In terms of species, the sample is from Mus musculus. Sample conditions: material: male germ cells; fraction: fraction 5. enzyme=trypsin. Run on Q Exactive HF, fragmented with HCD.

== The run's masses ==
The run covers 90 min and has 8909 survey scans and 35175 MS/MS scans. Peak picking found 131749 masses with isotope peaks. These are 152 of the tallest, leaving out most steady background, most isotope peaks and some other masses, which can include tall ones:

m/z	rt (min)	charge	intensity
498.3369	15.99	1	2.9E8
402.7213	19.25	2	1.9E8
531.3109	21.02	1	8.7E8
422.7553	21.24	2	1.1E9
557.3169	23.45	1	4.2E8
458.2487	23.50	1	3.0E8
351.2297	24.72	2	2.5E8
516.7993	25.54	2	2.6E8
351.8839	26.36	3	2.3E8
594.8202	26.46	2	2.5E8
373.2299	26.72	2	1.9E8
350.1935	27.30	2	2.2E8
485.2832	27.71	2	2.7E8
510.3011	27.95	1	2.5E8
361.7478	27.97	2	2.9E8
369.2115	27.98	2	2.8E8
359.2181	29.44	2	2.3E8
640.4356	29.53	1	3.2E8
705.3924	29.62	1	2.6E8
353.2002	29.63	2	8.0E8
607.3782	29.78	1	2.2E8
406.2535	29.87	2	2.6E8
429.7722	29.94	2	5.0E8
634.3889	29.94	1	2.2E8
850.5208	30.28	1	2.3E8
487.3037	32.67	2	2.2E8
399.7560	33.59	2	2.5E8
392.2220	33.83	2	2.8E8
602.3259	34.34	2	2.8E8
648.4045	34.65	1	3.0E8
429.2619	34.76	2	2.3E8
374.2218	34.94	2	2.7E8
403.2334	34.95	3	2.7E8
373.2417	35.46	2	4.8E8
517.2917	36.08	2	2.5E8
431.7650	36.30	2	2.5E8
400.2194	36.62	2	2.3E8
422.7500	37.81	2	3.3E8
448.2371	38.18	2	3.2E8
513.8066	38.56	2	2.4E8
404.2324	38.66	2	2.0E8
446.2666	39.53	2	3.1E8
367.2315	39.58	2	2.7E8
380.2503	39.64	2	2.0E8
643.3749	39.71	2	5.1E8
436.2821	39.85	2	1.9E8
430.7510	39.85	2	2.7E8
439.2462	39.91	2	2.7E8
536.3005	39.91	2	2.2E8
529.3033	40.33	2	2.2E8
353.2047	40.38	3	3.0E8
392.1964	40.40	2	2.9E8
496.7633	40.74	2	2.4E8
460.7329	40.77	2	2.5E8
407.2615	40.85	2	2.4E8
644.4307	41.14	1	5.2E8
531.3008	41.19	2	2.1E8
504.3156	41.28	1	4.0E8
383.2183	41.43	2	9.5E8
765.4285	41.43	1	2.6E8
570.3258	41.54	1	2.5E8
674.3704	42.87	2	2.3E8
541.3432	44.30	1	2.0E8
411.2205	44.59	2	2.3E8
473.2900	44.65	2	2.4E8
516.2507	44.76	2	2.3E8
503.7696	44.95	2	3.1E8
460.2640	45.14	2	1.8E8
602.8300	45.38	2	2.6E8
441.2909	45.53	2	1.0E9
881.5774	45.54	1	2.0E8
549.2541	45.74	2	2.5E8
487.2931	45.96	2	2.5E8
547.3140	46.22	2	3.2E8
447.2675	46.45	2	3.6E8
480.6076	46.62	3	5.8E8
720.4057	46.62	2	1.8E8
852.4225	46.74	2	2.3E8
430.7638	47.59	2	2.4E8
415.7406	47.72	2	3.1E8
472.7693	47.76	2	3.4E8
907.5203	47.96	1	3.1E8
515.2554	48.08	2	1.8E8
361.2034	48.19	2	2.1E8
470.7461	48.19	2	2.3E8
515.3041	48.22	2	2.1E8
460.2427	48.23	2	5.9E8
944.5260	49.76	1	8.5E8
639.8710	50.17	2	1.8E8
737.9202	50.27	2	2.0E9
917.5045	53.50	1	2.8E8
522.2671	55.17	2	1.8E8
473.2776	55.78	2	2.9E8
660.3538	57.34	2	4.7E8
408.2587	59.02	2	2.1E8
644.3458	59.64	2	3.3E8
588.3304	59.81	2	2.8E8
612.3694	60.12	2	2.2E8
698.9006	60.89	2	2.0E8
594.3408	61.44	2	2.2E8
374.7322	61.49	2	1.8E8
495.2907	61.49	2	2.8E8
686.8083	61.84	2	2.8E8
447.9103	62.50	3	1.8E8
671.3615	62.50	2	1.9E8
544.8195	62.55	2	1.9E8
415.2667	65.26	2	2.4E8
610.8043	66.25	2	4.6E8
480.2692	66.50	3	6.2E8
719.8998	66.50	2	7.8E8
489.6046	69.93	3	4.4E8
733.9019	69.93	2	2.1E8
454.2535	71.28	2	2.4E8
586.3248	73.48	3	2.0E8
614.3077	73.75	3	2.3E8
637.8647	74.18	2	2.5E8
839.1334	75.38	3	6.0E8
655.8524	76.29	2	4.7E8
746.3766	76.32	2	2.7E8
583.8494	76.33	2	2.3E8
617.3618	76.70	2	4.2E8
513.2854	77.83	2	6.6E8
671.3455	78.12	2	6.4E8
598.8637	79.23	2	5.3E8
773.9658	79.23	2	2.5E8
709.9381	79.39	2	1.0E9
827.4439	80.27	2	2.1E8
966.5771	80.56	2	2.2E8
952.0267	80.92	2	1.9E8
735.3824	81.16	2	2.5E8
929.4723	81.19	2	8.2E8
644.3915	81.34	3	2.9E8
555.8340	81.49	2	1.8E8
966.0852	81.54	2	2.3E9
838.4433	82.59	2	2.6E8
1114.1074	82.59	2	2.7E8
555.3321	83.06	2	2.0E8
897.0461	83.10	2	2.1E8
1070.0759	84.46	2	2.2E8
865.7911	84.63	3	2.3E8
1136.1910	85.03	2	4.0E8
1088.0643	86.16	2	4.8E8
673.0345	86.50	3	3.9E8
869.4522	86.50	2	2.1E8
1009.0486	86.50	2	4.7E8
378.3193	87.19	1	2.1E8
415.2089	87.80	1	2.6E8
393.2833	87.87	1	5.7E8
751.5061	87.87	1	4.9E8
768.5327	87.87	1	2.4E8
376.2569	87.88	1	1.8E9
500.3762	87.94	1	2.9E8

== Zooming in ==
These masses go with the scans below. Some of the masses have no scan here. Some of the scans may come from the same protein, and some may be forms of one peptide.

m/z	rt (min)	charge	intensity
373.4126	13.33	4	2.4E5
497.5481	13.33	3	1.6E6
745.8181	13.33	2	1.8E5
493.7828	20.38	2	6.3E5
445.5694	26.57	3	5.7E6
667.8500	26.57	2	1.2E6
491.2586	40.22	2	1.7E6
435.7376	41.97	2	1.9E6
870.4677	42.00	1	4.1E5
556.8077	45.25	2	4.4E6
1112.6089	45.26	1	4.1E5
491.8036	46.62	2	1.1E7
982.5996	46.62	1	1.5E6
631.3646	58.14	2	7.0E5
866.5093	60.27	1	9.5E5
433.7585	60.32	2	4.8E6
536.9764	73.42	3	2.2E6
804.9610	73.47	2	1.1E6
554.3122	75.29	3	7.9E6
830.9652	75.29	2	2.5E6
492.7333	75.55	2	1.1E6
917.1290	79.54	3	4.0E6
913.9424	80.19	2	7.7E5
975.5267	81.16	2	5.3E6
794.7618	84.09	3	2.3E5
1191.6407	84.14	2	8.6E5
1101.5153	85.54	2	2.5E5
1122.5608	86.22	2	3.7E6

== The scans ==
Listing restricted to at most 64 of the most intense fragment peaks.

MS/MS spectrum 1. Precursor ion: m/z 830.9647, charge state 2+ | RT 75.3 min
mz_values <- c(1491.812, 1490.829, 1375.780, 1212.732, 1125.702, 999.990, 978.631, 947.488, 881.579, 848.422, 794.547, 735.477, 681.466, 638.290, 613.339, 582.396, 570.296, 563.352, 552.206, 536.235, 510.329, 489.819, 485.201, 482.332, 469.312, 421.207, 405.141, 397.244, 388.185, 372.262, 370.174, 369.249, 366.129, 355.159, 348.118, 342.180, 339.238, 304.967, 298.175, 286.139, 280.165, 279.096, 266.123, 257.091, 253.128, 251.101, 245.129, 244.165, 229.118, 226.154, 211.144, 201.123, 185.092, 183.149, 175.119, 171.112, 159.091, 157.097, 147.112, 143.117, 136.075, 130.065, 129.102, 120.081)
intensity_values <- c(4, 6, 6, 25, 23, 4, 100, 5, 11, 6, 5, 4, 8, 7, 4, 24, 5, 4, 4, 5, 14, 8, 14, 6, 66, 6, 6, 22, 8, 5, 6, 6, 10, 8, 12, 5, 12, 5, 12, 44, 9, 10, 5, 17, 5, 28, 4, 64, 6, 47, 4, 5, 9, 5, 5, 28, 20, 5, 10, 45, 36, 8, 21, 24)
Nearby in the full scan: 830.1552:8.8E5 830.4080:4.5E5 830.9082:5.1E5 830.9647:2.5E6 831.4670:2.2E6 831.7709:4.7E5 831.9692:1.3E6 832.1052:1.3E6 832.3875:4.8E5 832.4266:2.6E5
Proposed sequence: GIDYSFPSLVLPKPK
Probability: 0.99
Annotation:
immonium F: 120.081
y1-H2O: 129.102
immonium Y: 136.075
a2: 143.117
y1: 147.112
PS-CO internal: 157.097
b2: 171.112
LP-CO internal: 183.149
PS internal: 185.092
SL internal: 201.123
LP internal: 211.144
y2-H2O: 226.154
ID internal: 229.118
y2: 244.165
FP internal: 245.129
YS internal: 251.101
DY internal: 279.096
PSL-H2O internal: 280.165
b3: 286.139
PSL internal: 298.175
LPK internal: 339.238
DYS-H2O internal: 348.118
DYS internal: 366.129
y3: 372.262
PSLV internal: 397.244
y4: 469.312
y9^2: 489.819
PSLVL internal: 510.329
b5: 536.235
y10^2: 563.352
y5: 582.396
y6: 681.466
y7: 794.547
y8: 881.579
y9: 978.631
y10: 1125.702
y11: 1212.732
y13: 1490.829

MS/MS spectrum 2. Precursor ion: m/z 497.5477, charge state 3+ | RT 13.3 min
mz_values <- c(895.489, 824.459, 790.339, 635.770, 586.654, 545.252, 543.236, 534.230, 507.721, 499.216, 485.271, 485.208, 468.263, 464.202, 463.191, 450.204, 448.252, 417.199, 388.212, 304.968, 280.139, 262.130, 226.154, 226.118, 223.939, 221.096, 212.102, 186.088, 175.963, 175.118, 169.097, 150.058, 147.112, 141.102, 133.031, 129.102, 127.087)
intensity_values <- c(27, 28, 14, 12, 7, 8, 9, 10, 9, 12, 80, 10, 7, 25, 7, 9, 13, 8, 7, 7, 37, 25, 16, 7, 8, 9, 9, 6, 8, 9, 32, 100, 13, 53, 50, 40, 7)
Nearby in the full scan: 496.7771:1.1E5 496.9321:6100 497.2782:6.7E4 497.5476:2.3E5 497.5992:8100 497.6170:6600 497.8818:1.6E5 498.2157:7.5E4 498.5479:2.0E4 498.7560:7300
Proposed sequence: AAHHQMNHSAANAM
Probability: 0.99
Annotation:
y1: 150.058
y2: 221.096
b3-H2O: 262.130
b3: 280.139
b4: 417.199
b8^2: 464.202
b9^2: 507.721
b10-H2O^2: 534.230
b10^2: 543.236
b5: 545.252
b12^2: 635.770
b7: 790.339

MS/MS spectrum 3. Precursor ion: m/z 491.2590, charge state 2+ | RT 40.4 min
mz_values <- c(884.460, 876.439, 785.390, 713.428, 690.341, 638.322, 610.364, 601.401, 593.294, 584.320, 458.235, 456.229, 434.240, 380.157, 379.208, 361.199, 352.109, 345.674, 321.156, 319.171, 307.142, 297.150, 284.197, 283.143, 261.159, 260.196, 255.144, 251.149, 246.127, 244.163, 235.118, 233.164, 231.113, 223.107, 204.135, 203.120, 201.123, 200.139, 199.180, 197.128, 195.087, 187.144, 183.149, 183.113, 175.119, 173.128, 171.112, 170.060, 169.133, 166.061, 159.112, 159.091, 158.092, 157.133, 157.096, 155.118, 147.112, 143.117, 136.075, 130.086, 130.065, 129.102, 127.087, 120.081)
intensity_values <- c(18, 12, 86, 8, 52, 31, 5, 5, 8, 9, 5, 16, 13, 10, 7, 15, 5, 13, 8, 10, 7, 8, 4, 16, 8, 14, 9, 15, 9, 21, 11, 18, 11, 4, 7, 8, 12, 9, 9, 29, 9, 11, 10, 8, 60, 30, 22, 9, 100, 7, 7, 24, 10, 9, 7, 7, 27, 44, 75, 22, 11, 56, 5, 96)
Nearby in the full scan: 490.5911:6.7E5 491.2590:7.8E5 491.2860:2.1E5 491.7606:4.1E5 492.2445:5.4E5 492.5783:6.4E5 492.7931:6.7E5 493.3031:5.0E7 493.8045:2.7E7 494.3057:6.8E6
Proposed sequence: PVFGGSVYR
Probability: 0.99
Annotation:
immonium F: 120.081
immonium Y: 136.075
y1-NH3: 158.092
a2: 169.133
y1: 175.119
b2: 197.128
y2-NH3: 321.156
b5: 458.235
y6: 638.322
y7: 785.390
y8: 884.460

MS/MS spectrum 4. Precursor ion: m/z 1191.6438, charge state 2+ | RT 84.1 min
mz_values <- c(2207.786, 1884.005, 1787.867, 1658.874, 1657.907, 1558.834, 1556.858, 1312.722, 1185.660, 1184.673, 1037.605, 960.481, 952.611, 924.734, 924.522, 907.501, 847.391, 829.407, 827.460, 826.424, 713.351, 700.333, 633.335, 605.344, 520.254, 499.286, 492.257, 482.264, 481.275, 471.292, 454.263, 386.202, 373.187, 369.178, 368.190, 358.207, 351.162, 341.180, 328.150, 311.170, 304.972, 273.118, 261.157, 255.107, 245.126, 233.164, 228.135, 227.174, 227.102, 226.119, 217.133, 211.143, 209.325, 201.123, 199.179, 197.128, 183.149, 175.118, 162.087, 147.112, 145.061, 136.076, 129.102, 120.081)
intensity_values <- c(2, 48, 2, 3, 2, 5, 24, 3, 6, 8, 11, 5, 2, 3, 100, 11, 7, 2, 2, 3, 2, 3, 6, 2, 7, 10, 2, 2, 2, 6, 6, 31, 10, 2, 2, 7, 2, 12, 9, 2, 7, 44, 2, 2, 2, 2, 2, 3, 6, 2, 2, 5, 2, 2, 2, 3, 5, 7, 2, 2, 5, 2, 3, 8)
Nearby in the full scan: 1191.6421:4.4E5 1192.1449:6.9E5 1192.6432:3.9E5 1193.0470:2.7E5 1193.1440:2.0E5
Proposed sequence: SGQLLPETPFQFIPPNTLNLR
Probability: 0.99
Annotation:
immonium F: 120.081
b2: 145.061
y1: 175.118
LP-CO internal: 183.149
LL-CO internal: 199.179
LP internal: 211.143
PE internal: 227.102
LL internal: 227.174
LN internal: 228.135
FI-CO internal: 233.164
a3: 245.126
b3-H2O: 255.107
FI internal: 261.157
b3: 273.118
PET internal: 328.150
a4: 358.207
b4-H2O: 368.190
b4-NH3: 369.178
PFQ internal: 373.187
b4: 386.202
a5: 471.292
b5-H2O: 481.275
b5-NH3: 482.264
b5: 499.286
PFQF internal: 520.254
PFQFI internal: 633.335
b8: 826.424
y7: 827.460
y8-NH3: 907.501
y8: 924.522
y9: 1037.605
y10: 1184.673
y11: 1312.722
y13: 1556.858
y14: 1657.907
y16: 1884.005

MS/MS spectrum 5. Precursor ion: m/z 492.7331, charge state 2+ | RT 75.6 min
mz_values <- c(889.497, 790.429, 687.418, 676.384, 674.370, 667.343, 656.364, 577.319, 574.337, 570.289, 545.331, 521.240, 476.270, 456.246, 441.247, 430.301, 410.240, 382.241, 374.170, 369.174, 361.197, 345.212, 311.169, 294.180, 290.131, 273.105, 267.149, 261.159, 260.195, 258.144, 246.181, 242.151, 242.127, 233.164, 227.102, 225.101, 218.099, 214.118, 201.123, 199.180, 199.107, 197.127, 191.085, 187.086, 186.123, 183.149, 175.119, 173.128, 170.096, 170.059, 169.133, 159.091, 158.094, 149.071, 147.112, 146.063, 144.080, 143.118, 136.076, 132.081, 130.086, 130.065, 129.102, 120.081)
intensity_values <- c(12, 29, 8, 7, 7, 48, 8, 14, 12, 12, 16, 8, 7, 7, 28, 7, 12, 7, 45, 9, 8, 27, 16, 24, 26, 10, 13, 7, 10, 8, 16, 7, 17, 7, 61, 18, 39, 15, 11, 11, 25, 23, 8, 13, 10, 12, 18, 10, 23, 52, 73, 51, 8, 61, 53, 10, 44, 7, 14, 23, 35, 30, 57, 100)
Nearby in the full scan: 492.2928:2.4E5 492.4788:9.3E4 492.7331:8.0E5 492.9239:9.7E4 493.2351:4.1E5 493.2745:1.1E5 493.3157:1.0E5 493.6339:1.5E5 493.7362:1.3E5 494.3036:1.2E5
Proposed sequence: WMPEFFK
Probability: 0.99
Annotation:
immonium F: 120.081
y1-H2O: 129.102
y1-NH3: 130.086
y1: 147.112
immonium W: 159.091
a2: 290.131
y2: 294.180
PEF internal: 374.170
y3: 441.247
PEFF internal: 521.240
y4: 570.289
y5: 667.343

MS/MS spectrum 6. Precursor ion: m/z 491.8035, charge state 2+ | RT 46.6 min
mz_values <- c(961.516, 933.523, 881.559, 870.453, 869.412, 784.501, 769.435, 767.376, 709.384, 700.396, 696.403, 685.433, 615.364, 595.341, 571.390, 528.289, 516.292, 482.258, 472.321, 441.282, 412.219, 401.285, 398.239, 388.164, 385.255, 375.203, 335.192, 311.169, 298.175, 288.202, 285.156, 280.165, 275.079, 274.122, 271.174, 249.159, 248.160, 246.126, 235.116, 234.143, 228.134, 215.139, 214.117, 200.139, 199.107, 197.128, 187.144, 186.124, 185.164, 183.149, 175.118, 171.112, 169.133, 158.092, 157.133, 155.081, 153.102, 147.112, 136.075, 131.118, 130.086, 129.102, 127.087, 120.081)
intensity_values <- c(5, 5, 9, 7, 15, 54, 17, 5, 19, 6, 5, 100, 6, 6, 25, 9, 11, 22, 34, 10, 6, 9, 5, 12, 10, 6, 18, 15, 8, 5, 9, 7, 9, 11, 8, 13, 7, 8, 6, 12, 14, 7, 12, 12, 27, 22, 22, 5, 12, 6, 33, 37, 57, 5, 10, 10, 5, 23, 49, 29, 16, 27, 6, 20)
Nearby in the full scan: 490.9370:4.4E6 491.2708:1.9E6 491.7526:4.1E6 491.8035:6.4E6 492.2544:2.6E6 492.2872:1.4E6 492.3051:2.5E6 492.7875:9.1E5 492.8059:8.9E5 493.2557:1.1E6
Proposed sequence: TPVNVALIR
Probability: 0.99
Annotation:
y1-NH3: 158.092
a2: 171.112
y1: 175.118
b2: 199.107
y2-NH3: 271.174
b3-H2O: 280.165
NVA internal: 285.156
y2: 288.202
b3: 298.175
PVN internal: 311.169
NVAL internal: 398.239
y3: 401.285
b4: 412.219
y8^2: 441.282
y4: 472.321
y5: 571.390
y6: 685.433
y7: 784.501
y8: 881.559

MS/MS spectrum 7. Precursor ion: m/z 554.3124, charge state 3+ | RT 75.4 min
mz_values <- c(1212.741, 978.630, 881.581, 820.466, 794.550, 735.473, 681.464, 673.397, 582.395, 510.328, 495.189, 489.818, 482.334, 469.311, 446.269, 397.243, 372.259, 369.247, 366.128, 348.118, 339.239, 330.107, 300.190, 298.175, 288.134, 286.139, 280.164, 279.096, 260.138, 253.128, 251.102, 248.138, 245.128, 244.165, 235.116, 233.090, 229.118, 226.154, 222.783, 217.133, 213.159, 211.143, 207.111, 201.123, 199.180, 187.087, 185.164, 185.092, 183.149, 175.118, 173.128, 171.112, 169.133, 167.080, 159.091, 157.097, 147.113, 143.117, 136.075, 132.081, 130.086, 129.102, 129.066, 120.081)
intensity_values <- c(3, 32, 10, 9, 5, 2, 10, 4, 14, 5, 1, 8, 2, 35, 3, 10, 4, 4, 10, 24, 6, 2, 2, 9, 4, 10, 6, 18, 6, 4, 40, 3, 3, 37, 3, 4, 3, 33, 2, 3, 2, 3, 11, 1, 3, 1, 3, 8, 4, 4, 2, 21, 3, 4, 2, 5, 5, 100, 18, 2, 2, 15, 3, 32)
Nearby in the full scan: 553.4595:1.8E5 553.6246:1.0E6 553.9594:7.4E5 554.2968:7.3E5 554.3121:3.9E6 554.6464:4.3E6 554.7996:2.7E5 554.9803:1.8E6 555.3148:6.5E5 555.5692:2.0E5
The same neutral mass as scan 1, at another charge and at about the same time. Recurring here: scan 1's y4, y5, y6, y7, y8, y9, y9^2 and y11.
Proposed sequence: GIDYSFPSLVLPKPK
Probability: 0.99
Annotation:
immonium F: 120.081
y1-H2O: 129.102
y1-NH3: 130.086
immonium Y: 136.075
a2: 143.117
y1: 147.113
PS-CO internal: 157.097
PS-H2O internal: 167.080
b2: 171.112
SL-CO internal: 173.128
LP-CO internal: 183.149
PS internal: 185.092
LV-CO internal: 185.164
SL internal: 201.123
LP internal: 211.143
LV internal: 213.159
FP-CO internal: 217.133
y2-H2O: 226.154
ID internal: 229.118
YS-H2O internal: 233.090
y2: 244.165
FP internal: 245.128
YS internal: 251.102
DY internal: 279.096
PSL-H2O internal: 280.164
b3: 286.139
PSL internal: 298.175
SLV internal: 300.190
LPK internal: 339.239
DYS-H2O internal: 348.118
DYS internal: 366.128
y3: 372.259
PSLV internal: 397.243
y4: 469.311
y9^2: 489.818
PSLVL internal: 510.328
y5: 582.395
y6: 681.464
y7: 794.550
y8: 881.581
y9: 978.630
y11: 1212.741

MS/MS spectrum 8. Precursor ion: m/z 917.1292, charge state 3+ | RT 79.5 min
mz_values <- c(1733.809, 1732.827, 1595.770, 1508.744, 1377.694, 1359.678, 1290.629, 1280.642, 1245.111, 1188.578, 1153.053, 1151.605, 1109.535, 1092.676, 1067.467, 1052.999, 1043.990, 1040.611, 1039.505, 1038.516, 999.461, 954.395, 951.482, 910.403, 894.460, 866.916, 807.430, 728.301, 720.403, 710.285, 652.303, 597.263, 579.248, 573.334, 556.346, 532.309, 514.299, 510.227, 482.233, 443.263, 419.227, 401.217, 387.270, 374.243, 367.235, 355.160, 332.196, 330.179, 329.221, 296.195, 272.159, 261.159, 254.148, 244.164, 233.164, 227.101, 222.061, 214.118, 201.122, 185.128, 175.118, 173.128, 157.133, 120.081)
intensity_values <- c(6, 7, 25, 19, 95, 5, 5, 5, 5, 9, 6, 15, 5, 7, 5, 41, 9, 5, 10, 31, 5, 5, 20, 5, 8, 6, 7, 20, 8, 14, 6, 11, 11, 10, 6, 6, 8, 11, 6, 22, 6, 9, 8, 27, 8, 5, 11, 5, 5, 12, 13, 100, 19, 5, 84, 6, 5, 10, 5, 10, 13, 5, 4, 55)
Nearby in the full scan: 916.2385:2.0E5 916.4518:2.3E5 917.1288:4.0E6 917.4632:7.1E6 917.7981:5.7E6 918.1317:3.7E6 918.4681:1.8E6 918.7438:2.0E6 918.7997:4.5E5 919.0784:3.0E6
Proposed sequence: LFLASLPSSTHSMPELSGSSFGEVLR
Probability: 0.99
Annotation:
immonium F: 120.081
LA-CO internal: 157.133
SL-CO internal: 173.128
y1: 175.118
LA internal: 185.128
SL internal: 201.122
PE internal: 227.101
a2: 233.164
LAS-H2O internal: 254.148
b2: 261.159
LAS internal: 272.159
FLA internal: 332.196
b3: 374.243
y3: 387.270
FLAS internal: 419.227
PSSTH internal: 510.227
b5-H2O: 514.299
b5: 532.309
y5: 573.334
PSSTHS internal: 597.263
y6: 720.403
y7: 807.430
y16^2: 866.916
y8: 894.460
y9: 951.482
y10: 1038.516
y20-H2O^2: 1043.990
y20^2: 1052.999
y21^2: 1109.535
y11: 1151.605
y22^2: 1153.053
y23^2: 1188.578
y24^2: 1245.111
y12: 1280.642
y13-H2O: 1359.678
y13: 1377.694
y14: 1508.744
y15: 1595.770
y16: 1732.827

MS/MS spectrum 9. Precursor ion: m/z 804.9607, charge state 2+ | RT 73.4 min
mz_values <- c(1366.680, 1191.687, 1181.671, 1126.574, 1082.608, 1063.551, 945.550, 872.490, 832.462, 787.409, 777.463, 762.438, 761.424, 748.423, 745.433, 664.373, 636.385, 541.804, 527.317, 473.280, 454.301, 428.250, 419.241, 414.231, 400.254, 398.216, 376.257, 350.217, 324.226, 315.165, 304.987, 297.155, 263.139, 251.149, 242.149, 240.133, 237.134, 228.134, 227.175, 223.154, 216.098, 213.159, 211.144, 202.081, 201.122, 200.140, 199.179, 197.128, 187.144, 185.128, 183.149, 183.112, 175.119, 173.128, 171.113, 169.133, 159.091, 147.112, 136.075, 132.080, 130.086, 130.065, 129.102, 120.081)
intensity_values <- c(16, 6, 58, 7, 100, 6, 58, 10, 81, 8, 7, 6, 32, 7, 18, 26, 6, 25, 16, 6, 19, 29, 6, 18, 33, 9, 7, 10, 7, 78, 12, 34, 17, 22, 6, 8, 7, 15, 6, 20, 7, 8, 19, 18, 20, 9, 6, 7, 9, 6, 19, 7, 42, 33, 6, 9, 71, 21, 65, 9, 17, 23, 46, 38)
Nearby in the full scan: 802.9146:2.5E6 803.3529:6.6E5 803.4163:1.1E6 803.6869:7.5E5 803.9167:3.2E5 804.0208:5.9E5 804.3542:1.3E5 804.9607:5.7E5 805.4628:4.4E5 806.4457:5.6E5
Proposed sequence: ISNIVHISNLVRPF
Probability: 0.99
Annotation:
immonium F: 120.081
a2: 173.128
b2-H2O: 183.112
NI-CO internal: 200.140
b2: 201.122
SN internal: 202.081
IV internal: 213.159
HI-CO internal: 223.154
NI internal: 228.134
VH internal: 237.134
HI internal: 251.149
y2: 263.139
b3-H2O: 297.155
b3: 315.165
IVH internal: 350.217
a4: 400.254
SNIV internal: 414.231
y3: 419.241
b4: 428.250
y8^2: 473.280
b5: 527.317
y9^2: 541.804
a6: 636.385
b6: 664.373
y6: 745.433
y13^2: 748.423
b7: 777.463
y7: 832.462
y8: 945.550
y9: 1082.608
y10: 1181.671

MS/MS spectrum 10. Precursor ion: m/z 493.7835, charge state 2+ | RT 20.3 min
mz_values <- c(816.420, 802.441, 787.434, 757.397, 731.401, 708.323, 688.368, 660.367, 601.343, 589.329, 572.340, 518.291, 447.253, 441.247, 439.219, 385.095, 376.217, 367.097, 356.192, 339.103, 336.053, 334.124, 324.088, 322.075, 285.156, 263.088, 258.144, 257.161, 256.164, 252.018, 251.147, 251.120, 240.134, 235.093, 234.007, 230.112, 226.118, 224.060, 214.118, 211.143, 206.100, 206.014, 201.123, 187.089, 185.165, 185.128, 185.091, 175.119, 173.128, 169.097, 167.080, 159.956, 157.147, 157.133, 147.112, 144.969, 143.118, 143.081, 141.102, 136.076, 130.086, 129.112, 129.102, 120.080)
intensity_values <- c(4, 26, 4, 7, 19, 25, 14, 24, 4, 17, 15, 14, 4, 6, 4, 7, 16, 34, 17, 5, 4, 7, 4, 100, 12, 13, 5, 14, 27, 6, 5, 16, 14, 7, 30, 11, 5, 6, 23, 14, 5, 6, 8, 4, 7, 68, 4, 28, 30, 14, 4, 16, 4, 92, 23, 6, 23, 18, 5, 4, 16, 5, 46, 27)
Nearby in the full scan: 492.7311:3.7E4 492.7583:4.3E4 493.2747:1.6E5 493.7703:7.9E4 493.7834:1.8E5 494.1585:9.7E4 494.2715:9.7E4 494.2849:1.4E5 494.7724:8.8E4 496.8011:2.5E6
Proposed sequence: no reliable match

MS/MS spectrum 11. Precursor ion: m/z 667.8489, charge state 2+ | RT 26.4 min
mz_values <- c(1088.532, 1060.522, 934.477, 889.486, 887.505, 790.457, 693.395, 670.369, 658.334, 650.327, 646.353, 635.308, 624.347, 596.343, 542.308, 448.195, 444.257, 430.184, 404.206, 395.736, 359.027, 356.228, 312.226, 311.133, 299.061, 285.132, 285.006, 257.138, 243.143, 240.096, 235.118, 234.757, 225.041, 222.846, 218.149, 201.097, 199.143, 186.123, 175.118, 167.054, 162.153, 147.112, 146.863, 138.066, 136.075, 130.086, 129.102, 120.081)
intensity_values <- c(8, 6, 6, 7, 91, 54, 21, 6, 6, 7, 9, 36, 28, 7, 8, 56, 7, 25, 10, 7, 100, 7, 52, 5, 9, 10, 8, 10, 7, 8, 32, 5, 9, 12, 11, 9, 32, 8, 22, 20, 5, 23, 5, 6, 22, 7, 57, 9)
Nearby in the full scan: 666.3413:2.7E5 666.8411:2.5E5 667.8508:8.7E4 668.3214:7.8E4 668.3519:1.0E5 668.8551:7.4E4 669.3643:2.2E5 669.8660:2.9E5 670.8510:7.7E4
Proposed sequence: YFHPPPHLQAK
Probability: 0.99
Annotation:
immonium F: 120.081
y1-H2O: 129.102
y1-NH3: 130.086
immonium Y: 136.075
y1: 147.112
y2: 218.149
b2: 311.133
y7^2: 395.736
b3-H2O: 430.184
y8^2: 444.257
b3: 448.195
PPPHL internal: 542.308
y5: 596.343
PPPHLQ internal: 670.369
y6: 693.395
y7: 790.457
y8: 887.505

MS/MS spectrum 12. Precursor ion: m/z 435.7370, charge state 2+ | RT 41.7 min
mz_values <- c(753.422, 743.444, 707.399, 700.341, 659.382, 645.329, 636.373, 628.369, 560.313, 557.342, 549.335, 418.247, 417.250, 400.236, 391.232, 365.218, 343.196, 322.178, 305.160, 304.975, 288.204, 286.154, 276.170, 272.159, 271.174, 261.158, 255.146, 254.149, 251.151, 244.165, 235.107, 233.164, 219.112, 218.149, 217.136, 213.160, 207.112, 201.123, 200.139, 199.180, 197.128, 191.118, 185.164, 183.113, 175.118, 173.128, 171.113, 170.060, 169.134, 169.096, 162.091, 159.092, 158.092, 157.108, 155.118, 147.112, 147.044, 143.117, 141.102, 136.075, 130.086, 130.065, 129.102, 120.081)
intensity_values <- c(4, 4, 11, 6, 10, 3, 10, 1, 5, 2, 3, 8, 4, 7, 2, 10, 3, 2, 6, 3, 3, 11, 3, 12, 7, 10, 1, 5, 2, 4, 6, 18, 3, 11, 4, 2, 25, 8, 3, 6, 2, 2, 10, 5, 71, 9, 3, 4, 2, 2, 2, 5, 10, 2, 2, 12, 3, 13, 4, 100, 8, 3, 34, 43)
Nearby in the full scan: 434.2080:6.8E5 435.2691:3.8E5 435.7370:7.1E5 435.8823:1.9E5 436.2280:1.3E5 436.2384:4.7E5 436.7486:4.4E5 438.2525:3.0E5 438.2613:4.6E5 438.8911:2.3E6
Proposed sequence: YASLAFAK
Probability: 0.99
Annotation:
immonium F: 120.081
y1-H2O: 129.102
y1-NH3: 130.086
immonium Y: 136.075
y1: 147.112
AF-CO internal: 191.118
y2-H2O: 200.139
y2-NH3: 201.123
a2: 207.112
y2: 218.149
AF internal: 219.112
b2: 235.107
ASL-H2O internal: 254.149
ASL internal: 272.159
ASLA internal: 343.196
y3: 365.218
y4-H2O: 418.247
y5: 549.335
y6: 636.373

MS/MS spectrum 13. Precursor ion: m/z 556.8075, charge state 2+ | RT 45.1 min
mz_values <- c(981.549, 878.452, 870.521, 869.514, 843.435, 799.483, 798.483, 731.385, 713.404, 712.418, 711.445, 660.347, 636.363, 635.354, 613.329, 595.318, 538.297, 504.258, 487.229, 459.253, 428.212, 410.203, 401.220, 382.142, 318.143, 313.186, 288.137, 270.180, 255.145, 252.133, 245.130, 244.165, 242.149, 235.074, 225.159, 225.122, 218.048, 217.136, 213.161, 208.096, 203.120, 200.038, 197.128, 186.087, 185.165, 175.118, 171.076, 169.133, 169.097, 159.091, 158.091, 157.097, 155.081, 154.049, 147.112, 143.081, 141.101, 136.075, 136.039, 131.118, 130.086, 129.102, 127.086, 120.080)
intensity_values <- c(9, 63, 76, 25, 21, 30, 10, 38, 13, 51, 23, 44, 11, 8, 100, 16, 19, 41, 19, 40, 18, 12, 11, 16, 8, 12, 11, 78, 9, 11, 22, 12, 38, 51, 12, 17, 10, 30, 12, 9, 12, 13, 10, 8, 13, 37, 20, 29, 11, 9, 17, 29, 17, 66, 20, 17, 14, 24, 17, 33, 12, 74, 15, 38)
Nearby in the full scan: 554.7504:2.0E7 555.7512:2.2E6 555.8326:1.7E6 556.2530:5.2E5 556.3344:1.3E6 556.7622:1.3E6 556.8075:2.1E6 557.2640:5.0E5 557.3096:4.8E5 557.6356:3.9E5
Proposed sequence: GVLMVGPPGTGK
Probability: 0.99
Annotation:
a2: 129.102
y1-NH3: 130.086
y1: 147.112
b2: 157.097
GPP internal: 252.133
b3: 270.180
MVG internal: 288.137
b4: 401.220
PPGTG internal: 410.203
y5: 459.253
y6-H2O: 538.297
y7-H2O: 595.318
y7: 613.329
y9: 843.435
Probably co-isolated: SM(ox)FAGVPTMR (2+, m/z 556.76): y1 175.118, b2 235.074, b3 382.142, y4 504.258, y6 660.347, y7 731.385, y8 878.452

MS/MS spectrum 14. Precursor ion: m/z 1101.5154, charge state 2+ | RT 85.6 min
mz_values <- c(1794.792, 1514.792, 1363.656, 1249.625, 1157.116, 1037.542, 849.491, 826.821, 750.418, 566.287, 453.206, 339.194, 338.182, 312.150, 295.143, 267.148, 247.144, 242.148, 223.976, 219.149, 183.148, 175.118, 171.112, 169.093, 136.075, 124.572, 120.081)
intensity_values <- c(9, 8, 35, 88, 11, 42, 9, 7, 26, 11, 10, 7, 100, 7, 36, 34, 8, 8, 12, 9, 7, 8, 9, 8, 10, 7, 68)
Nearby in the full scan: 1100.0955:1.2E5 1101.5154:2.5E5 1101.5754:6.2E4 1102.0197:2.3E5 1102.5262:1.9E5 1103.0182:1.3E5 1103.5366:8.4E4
Proposed sequence: FFIGENMNPDGMVALLDYR
Probability: 0.99
Annotation:
immonium F: 120.081
immonium Y: 136.075
IG internal: 171.112
y1: 175.118
a2: 267.148
b2: 295.143
y2: 338.182
y3: 453.206
y4: 566.287
y6: 750.418
y7: 849.491
y9: 1037.542
y11: 1249.625
y12: 1363.656
y16: 1794.792

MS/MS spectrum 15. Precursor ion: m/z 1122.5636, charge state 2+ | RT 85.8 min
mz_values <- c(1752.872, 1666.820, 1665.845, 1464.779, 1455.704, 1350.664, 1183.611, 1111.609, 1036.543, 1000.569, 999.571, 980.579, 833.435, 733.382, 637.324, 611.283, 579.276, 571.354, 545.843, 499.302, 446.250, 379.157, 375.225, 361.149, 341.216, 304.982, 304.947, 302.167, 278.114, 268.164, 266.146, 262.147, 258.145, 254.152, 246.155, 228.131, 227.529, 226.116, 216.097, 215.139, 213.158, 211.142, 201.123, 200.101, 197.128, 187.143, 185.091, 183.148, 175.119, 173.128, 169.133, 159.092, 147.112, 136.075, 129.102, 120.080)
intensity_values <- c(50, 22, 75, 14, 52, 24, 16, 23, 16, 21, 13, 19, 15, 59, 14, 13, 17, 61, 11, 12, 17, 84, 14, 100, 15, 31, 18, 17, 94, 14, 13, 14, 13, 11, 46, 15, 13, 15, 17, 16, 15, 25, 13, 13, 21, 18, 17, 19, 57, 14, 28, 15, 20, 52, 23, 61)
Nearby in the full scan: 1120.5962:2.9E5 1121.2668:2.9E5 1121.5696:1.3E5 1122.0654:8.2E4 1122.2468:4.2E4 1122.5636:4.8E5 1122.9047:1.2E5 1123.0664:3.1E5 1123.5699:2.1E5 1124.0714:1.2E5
Proposed sequence: YNTISPLGSGAFGFVWTAVEK
Probability: 0.99
Annotation:
immonium F: 120.080
y1-H2O: 129.102
immonium Y: 136.075
y1: 147.112
immonium W: 159.092
IS-CO internal: 173.128
PL-CO internal: 183.148
SP internal: 185.091
TI-CO internal: 187.143
TI-H2O internal: 197.128
IS internal: 201.123
PL internal: 211.142
TI internal: 215.139
NT internal: 216.097
y2-H2O: 258.145
PLG internal: 268.164
b2: 278.114
b3-H2O: 361.149
y3: 375.225
b3: 379.157
b5: 579.276
y6: 733.382
y16^2: 833.435
y9: 1036.543
y10: 1183.611
y14: 1455.704
y16: 1665.845
y17: 1752.872

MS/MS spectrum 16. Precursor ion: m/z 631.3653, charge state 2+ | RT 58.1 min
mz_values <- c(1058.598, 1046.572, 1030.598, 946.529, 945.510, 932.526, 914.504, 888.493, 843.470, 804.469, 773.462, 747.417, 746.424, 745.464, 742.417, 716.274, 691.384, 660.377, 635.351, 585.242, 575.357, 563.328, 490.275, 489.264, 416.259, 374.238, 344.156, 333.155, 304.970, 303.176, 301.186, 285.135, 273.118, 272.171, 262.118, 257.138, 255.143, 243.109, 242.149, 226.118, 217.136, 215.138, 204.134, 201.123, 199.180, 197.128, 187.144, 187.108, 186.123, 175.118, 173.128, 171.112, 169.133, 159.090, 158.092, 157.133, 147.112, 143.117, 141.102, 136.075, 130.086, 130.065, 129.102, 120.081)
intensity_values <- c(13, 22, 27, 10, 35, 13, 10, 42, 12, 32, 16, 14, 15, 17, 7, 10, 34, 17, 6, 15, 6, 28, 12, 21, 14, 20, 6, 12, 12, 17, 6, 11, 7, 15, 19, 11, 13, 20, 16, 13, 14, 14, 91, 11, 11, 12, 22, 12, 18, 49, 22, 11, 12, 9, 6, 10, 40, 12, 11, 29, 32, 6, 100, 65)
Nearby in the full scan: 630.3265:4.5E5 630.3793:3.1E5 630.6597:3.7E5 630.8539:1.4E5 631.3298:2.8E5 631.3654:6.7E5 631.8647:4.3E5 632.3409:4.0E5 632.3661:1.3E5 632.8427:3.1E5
Proposed sequence: RYGLIGLN(deam)GIGK
Probability: 0.99
Annotation:
y1-H2O: 129.102
y1-NH3: 130.086
immonium Y: 136.075
y1: 147.112
y2-H2O: 186.123
y2-NH3: 187.108
y2: 204.134
y4: 374.238
y5: 489.264
b4: 490.275
b6: 660.377
a7: 745.464
b7: 773.462
b8: 888.493
b9: 945.510
a10: 1030.598
b10: 1058.598

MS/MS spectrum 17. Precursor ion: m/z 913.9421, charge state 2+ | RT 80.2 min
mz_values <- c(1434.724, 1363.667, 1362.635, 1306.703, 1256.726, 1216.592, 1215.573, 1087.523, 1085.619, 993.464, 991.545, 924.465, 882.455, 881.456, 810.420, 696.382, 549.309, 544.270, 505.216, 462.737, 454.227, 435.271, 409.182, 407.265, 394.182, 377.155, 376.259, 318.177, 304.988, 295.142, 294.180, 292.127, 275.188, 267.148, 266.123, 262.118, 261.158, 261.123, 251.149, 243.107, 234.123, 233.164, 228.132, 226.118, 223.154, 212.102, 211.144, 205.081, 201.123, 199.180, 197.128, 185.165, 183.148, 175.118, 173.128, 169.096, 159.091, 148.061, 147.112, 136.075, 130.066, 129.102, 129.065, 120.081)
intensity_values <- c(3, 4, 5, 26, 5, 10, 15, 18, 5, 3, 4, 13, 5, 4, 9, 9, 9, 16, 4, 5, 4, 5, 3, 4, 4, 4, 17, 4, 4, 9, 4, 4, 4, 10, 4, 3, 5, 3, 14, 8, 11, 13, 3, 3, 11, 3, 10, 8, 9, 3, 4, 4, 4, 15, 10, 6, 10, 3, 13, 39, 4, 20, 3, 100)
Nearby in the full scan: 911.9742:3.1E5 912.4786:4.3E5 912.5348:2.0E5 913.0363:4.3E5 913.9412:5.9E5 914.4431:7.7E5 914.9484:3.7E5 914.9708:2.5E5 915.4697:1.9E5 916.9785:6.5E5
Proposed sequence: HILANFNNYQFFIGE
Probability: 0.99
Annotation:
immonium F: 120.081
immonium Y: 136.075
y1: 148.061
y2: 205.081
a2: 223.154
FI-CO internal: 233.164
NF-CO internal: 234.123
b2: 251.149
FI internal: 261.158
NF internal: 262.118
FF-CO internal: 267.148
YQ internal: 292.127
FF internal: 295.142
FIG internal: 318.177
b4: 435.271
b8-NH3^2: 454.227
b8^2: 462.737
b9^2: 544.270
b5: 549.309
b6: 696.382
b7: 810.420
b8: 924.465
b9: 1087.523
b10: 1215.573
b11: 1362.635

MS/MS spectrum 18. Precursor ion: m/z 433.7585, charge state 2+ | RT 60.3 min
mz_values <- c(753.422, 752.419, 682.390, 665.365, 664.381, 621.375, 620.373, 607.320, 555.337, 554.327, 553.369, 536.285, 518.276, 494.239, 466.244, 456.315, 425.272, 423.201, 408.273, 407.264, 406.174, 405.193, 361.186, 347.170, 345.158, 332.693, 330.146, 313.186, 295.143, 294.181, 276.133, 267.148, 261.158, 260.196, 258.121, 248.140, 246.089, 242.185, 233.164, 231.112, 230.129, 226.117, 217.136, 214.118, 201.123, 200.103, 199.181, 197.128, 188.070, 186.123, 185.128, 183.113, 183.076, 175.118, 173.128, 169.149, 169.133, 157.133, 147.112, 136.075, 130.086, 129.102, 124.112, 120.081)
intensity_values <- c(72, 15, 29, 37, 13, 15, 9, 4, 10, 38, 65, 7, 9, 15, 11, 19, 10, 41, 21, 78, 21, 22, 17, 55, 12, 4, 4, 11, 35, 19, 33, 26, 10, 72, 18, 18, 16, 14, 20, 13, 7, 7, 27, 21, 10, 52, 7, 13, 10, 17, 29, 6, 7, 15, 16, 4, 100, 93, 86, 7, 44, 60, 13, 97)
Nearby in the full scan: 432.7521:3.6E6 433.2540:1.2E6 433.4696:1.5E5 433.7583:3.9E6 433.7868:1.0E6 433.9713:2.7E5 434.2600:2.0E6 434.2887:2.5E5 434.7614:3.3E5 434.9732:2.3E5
Proposed sequence: LAQFFLK
Probability: 0.99
Annotation:
immonium F: 120.081
y1-H2O: 129.102
y1-NH3: 130.086
y1: 147.112
a2: 157.133
b2: 185.128
AQ internal: 200.103
FL-CO internal: 233.164
y2-H2O: 242.185
QF-CO internal: 248.140
y2: 260.196
FL internal: 261.158
FF-CO internal: 267.148
QF internal: 276.133
FF internal: 295.143
b3: 313.186
AQF internal: 347.170
y3: 407.264
QFF internal: 423.201
AQFF internal: 494.239
QFFL internal: 536.285
y4: 554.327
b5: 607.320
y5-NH3: 665.365
y5: 682.390
y6: 753.422

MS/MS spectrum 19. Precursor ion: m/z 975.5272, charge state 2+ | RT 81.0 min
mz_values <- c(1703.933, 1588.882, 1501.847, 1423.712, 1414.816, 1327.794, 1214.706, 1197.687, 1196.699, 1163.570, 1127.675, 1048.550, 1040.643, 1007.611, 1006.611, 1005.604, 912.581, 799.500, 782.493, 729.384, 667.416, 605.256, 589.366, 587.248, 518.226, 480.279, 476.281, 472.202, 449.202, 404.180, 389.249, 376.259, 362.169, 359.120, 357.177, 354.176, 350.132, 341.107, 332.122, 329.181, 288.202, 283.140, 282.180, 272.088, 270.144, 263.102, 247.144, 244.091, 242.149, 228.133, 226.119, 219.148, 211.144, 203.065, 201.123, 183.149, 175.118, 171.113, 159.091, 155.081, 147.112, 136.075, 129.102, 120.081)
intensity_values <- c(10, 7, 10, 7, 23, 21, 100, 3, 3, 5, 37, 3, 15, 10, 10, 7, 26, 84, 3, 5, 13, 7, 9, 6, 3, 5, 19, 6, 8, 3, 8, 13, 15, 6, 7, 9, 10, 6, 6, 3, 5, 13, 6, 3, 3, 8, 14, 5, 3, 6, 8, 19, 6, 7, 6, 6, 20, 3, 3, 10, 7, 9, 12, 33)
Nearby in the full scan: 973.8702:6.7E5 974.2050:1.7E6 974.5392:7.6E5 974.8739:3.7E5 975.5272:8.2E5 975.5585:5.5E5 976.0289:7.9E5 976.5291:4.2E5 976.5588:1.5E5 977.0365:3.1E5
Proposed sequence: VFDSSSISSQLPLLSTIR
Probability: 0.99
Annotation:
immonium F: 120.081
y1: 175.118
LP-CO internal: 183.149
SI internal: 201.123
DS internal: 203.065
LP internal: 211.144
a2: 219.148
QL internal: 242.149
b2: 247.144
FD internal: 263.102
y2: 288.202
SQL internal: 329.181
FDS-H2O internal: 332.122
FDS internal: 350.132
b3: 362.169
y3: 389.249
b4: 449.202
y4: 476.281
b5-H2O: 518.226
y5: 589.366
b6-H2O: 605.256
y7: 799.500
y8: 912.581
y9: 1040.643
y10: 1127.675
y11-H2O: 1196.699
y11-NH3: 1197.687
y11: 1214.706
y12: 1327.794
y13: 1414.816
y14: 1501.847
y15: 1588.882

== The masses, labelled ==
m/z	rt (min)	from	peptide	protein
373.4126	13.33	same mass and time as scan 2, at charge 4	AAHHQMNHSAANAM	Mbnl3
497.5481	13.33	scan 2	AAHHQMNHSAANAM	Mbnl3
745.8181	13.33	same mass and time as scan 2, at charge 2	AAHHQMNHSAANAM	Mbnl3
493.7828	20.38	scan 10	unknown	-
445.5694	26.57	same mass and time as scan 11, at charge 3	YFHPPPHLQAK	Mbnl3
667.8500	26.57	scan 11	YFHPPPHLQAK	Mbnl3
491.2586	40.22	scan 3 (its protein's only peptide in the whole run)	PVFGGSVYR	Prc1 (rests on one peptide)
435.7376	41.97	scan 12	YASLAFAK	Rbm44
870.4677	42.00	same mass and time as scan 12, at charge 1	YASLAFAK	Rbm44
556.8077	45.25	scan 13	GVLMVGPPGTGK	Katna1 (or a close relative)
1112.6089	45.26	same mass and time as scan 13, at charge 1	GVLMVGPPGTGK	Katna1 (or a close relative)
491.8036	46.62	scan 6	TPVNVALIR	Mbnl3
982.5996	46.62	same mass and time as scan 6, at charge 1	TPVNVALIR	Mbnl3
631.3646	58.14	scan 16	RYGLIGLN(deam)GIGK	Abcf2
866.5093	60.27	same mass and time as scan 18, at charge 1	LAQFFLK	Pask
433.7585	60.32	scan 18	LAQFFLK	Pask
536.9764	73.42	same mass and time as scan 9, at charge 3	ISNIVHISNLVRPF	Acin1
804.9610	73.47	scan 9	ISNIVHISNLVRPF	Acin1
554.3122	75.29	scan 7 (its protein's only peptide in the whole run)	GIDYSFPSLVLPKPK	Nifk (rests on one peptide)
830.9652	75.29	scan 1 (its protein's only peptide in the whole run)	GIDYSFPSLVLPKPK	Nifk (rests on one peptide)
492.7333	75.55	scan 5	WMPEFFK	Katna1
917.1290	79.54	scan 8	LFLASLPSSTHSMPELSGSSFGEVLR	Pask
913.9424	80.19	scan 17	HILANFNNYQFFIGE	Tpt1
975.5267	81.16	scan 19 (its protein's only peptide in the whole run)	VFDSSSISSQLPLLSTIR	Wdr76 (rests on one peptide)
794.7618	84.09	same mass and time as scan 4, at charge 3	SGQLLPETPFQFIPPNTLNLR	Rbm44
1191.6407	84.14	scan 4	SGQLLPETPFQFIPPNTLNLR	Rbm44
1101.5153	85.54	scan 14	FFIGENMNPDGMVALLDYR	Tpt1
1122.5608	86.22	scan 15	YNTISPLGSGAFGFVWTAVEK	Pask

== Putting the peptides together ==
- Scans 2, 6 and 11: 3 peptides of Muscleblind-like protein 3 (Mbnl3, Q8R003). These scans cover residues 2-10, 231-241 and 244-257 of its 342 residues.
- Scans 4 and 12: 2 peptides of RNA-binding protein 44 (Rbm44, Q3V089). These scans cover residues 830-837 and 935-955 of its 1013 residues.
- Scans 5 and 13: 2 peptides of Katanin p60 ATPase-containing subunit A1 (Katna1, Q9WV86). These scans cover residues 230-236 and 244-255 of its 491 residues. 1 of the peptides could also come from a close relative.
- Scans 8, 15 and 18: 3 peptides of PAS domain-containing serine/threonine-protein kinase (Pask, Q8CEE6). These scans cover residues 165-171, 1006-1031 and 1059-1079 of its 1383 residues.
- Scans 14 and 17: 2 peptides of Translationally-controlled tumor protein (Tpt1, P63028). These scans cover residues 124-152 of its 172 residues.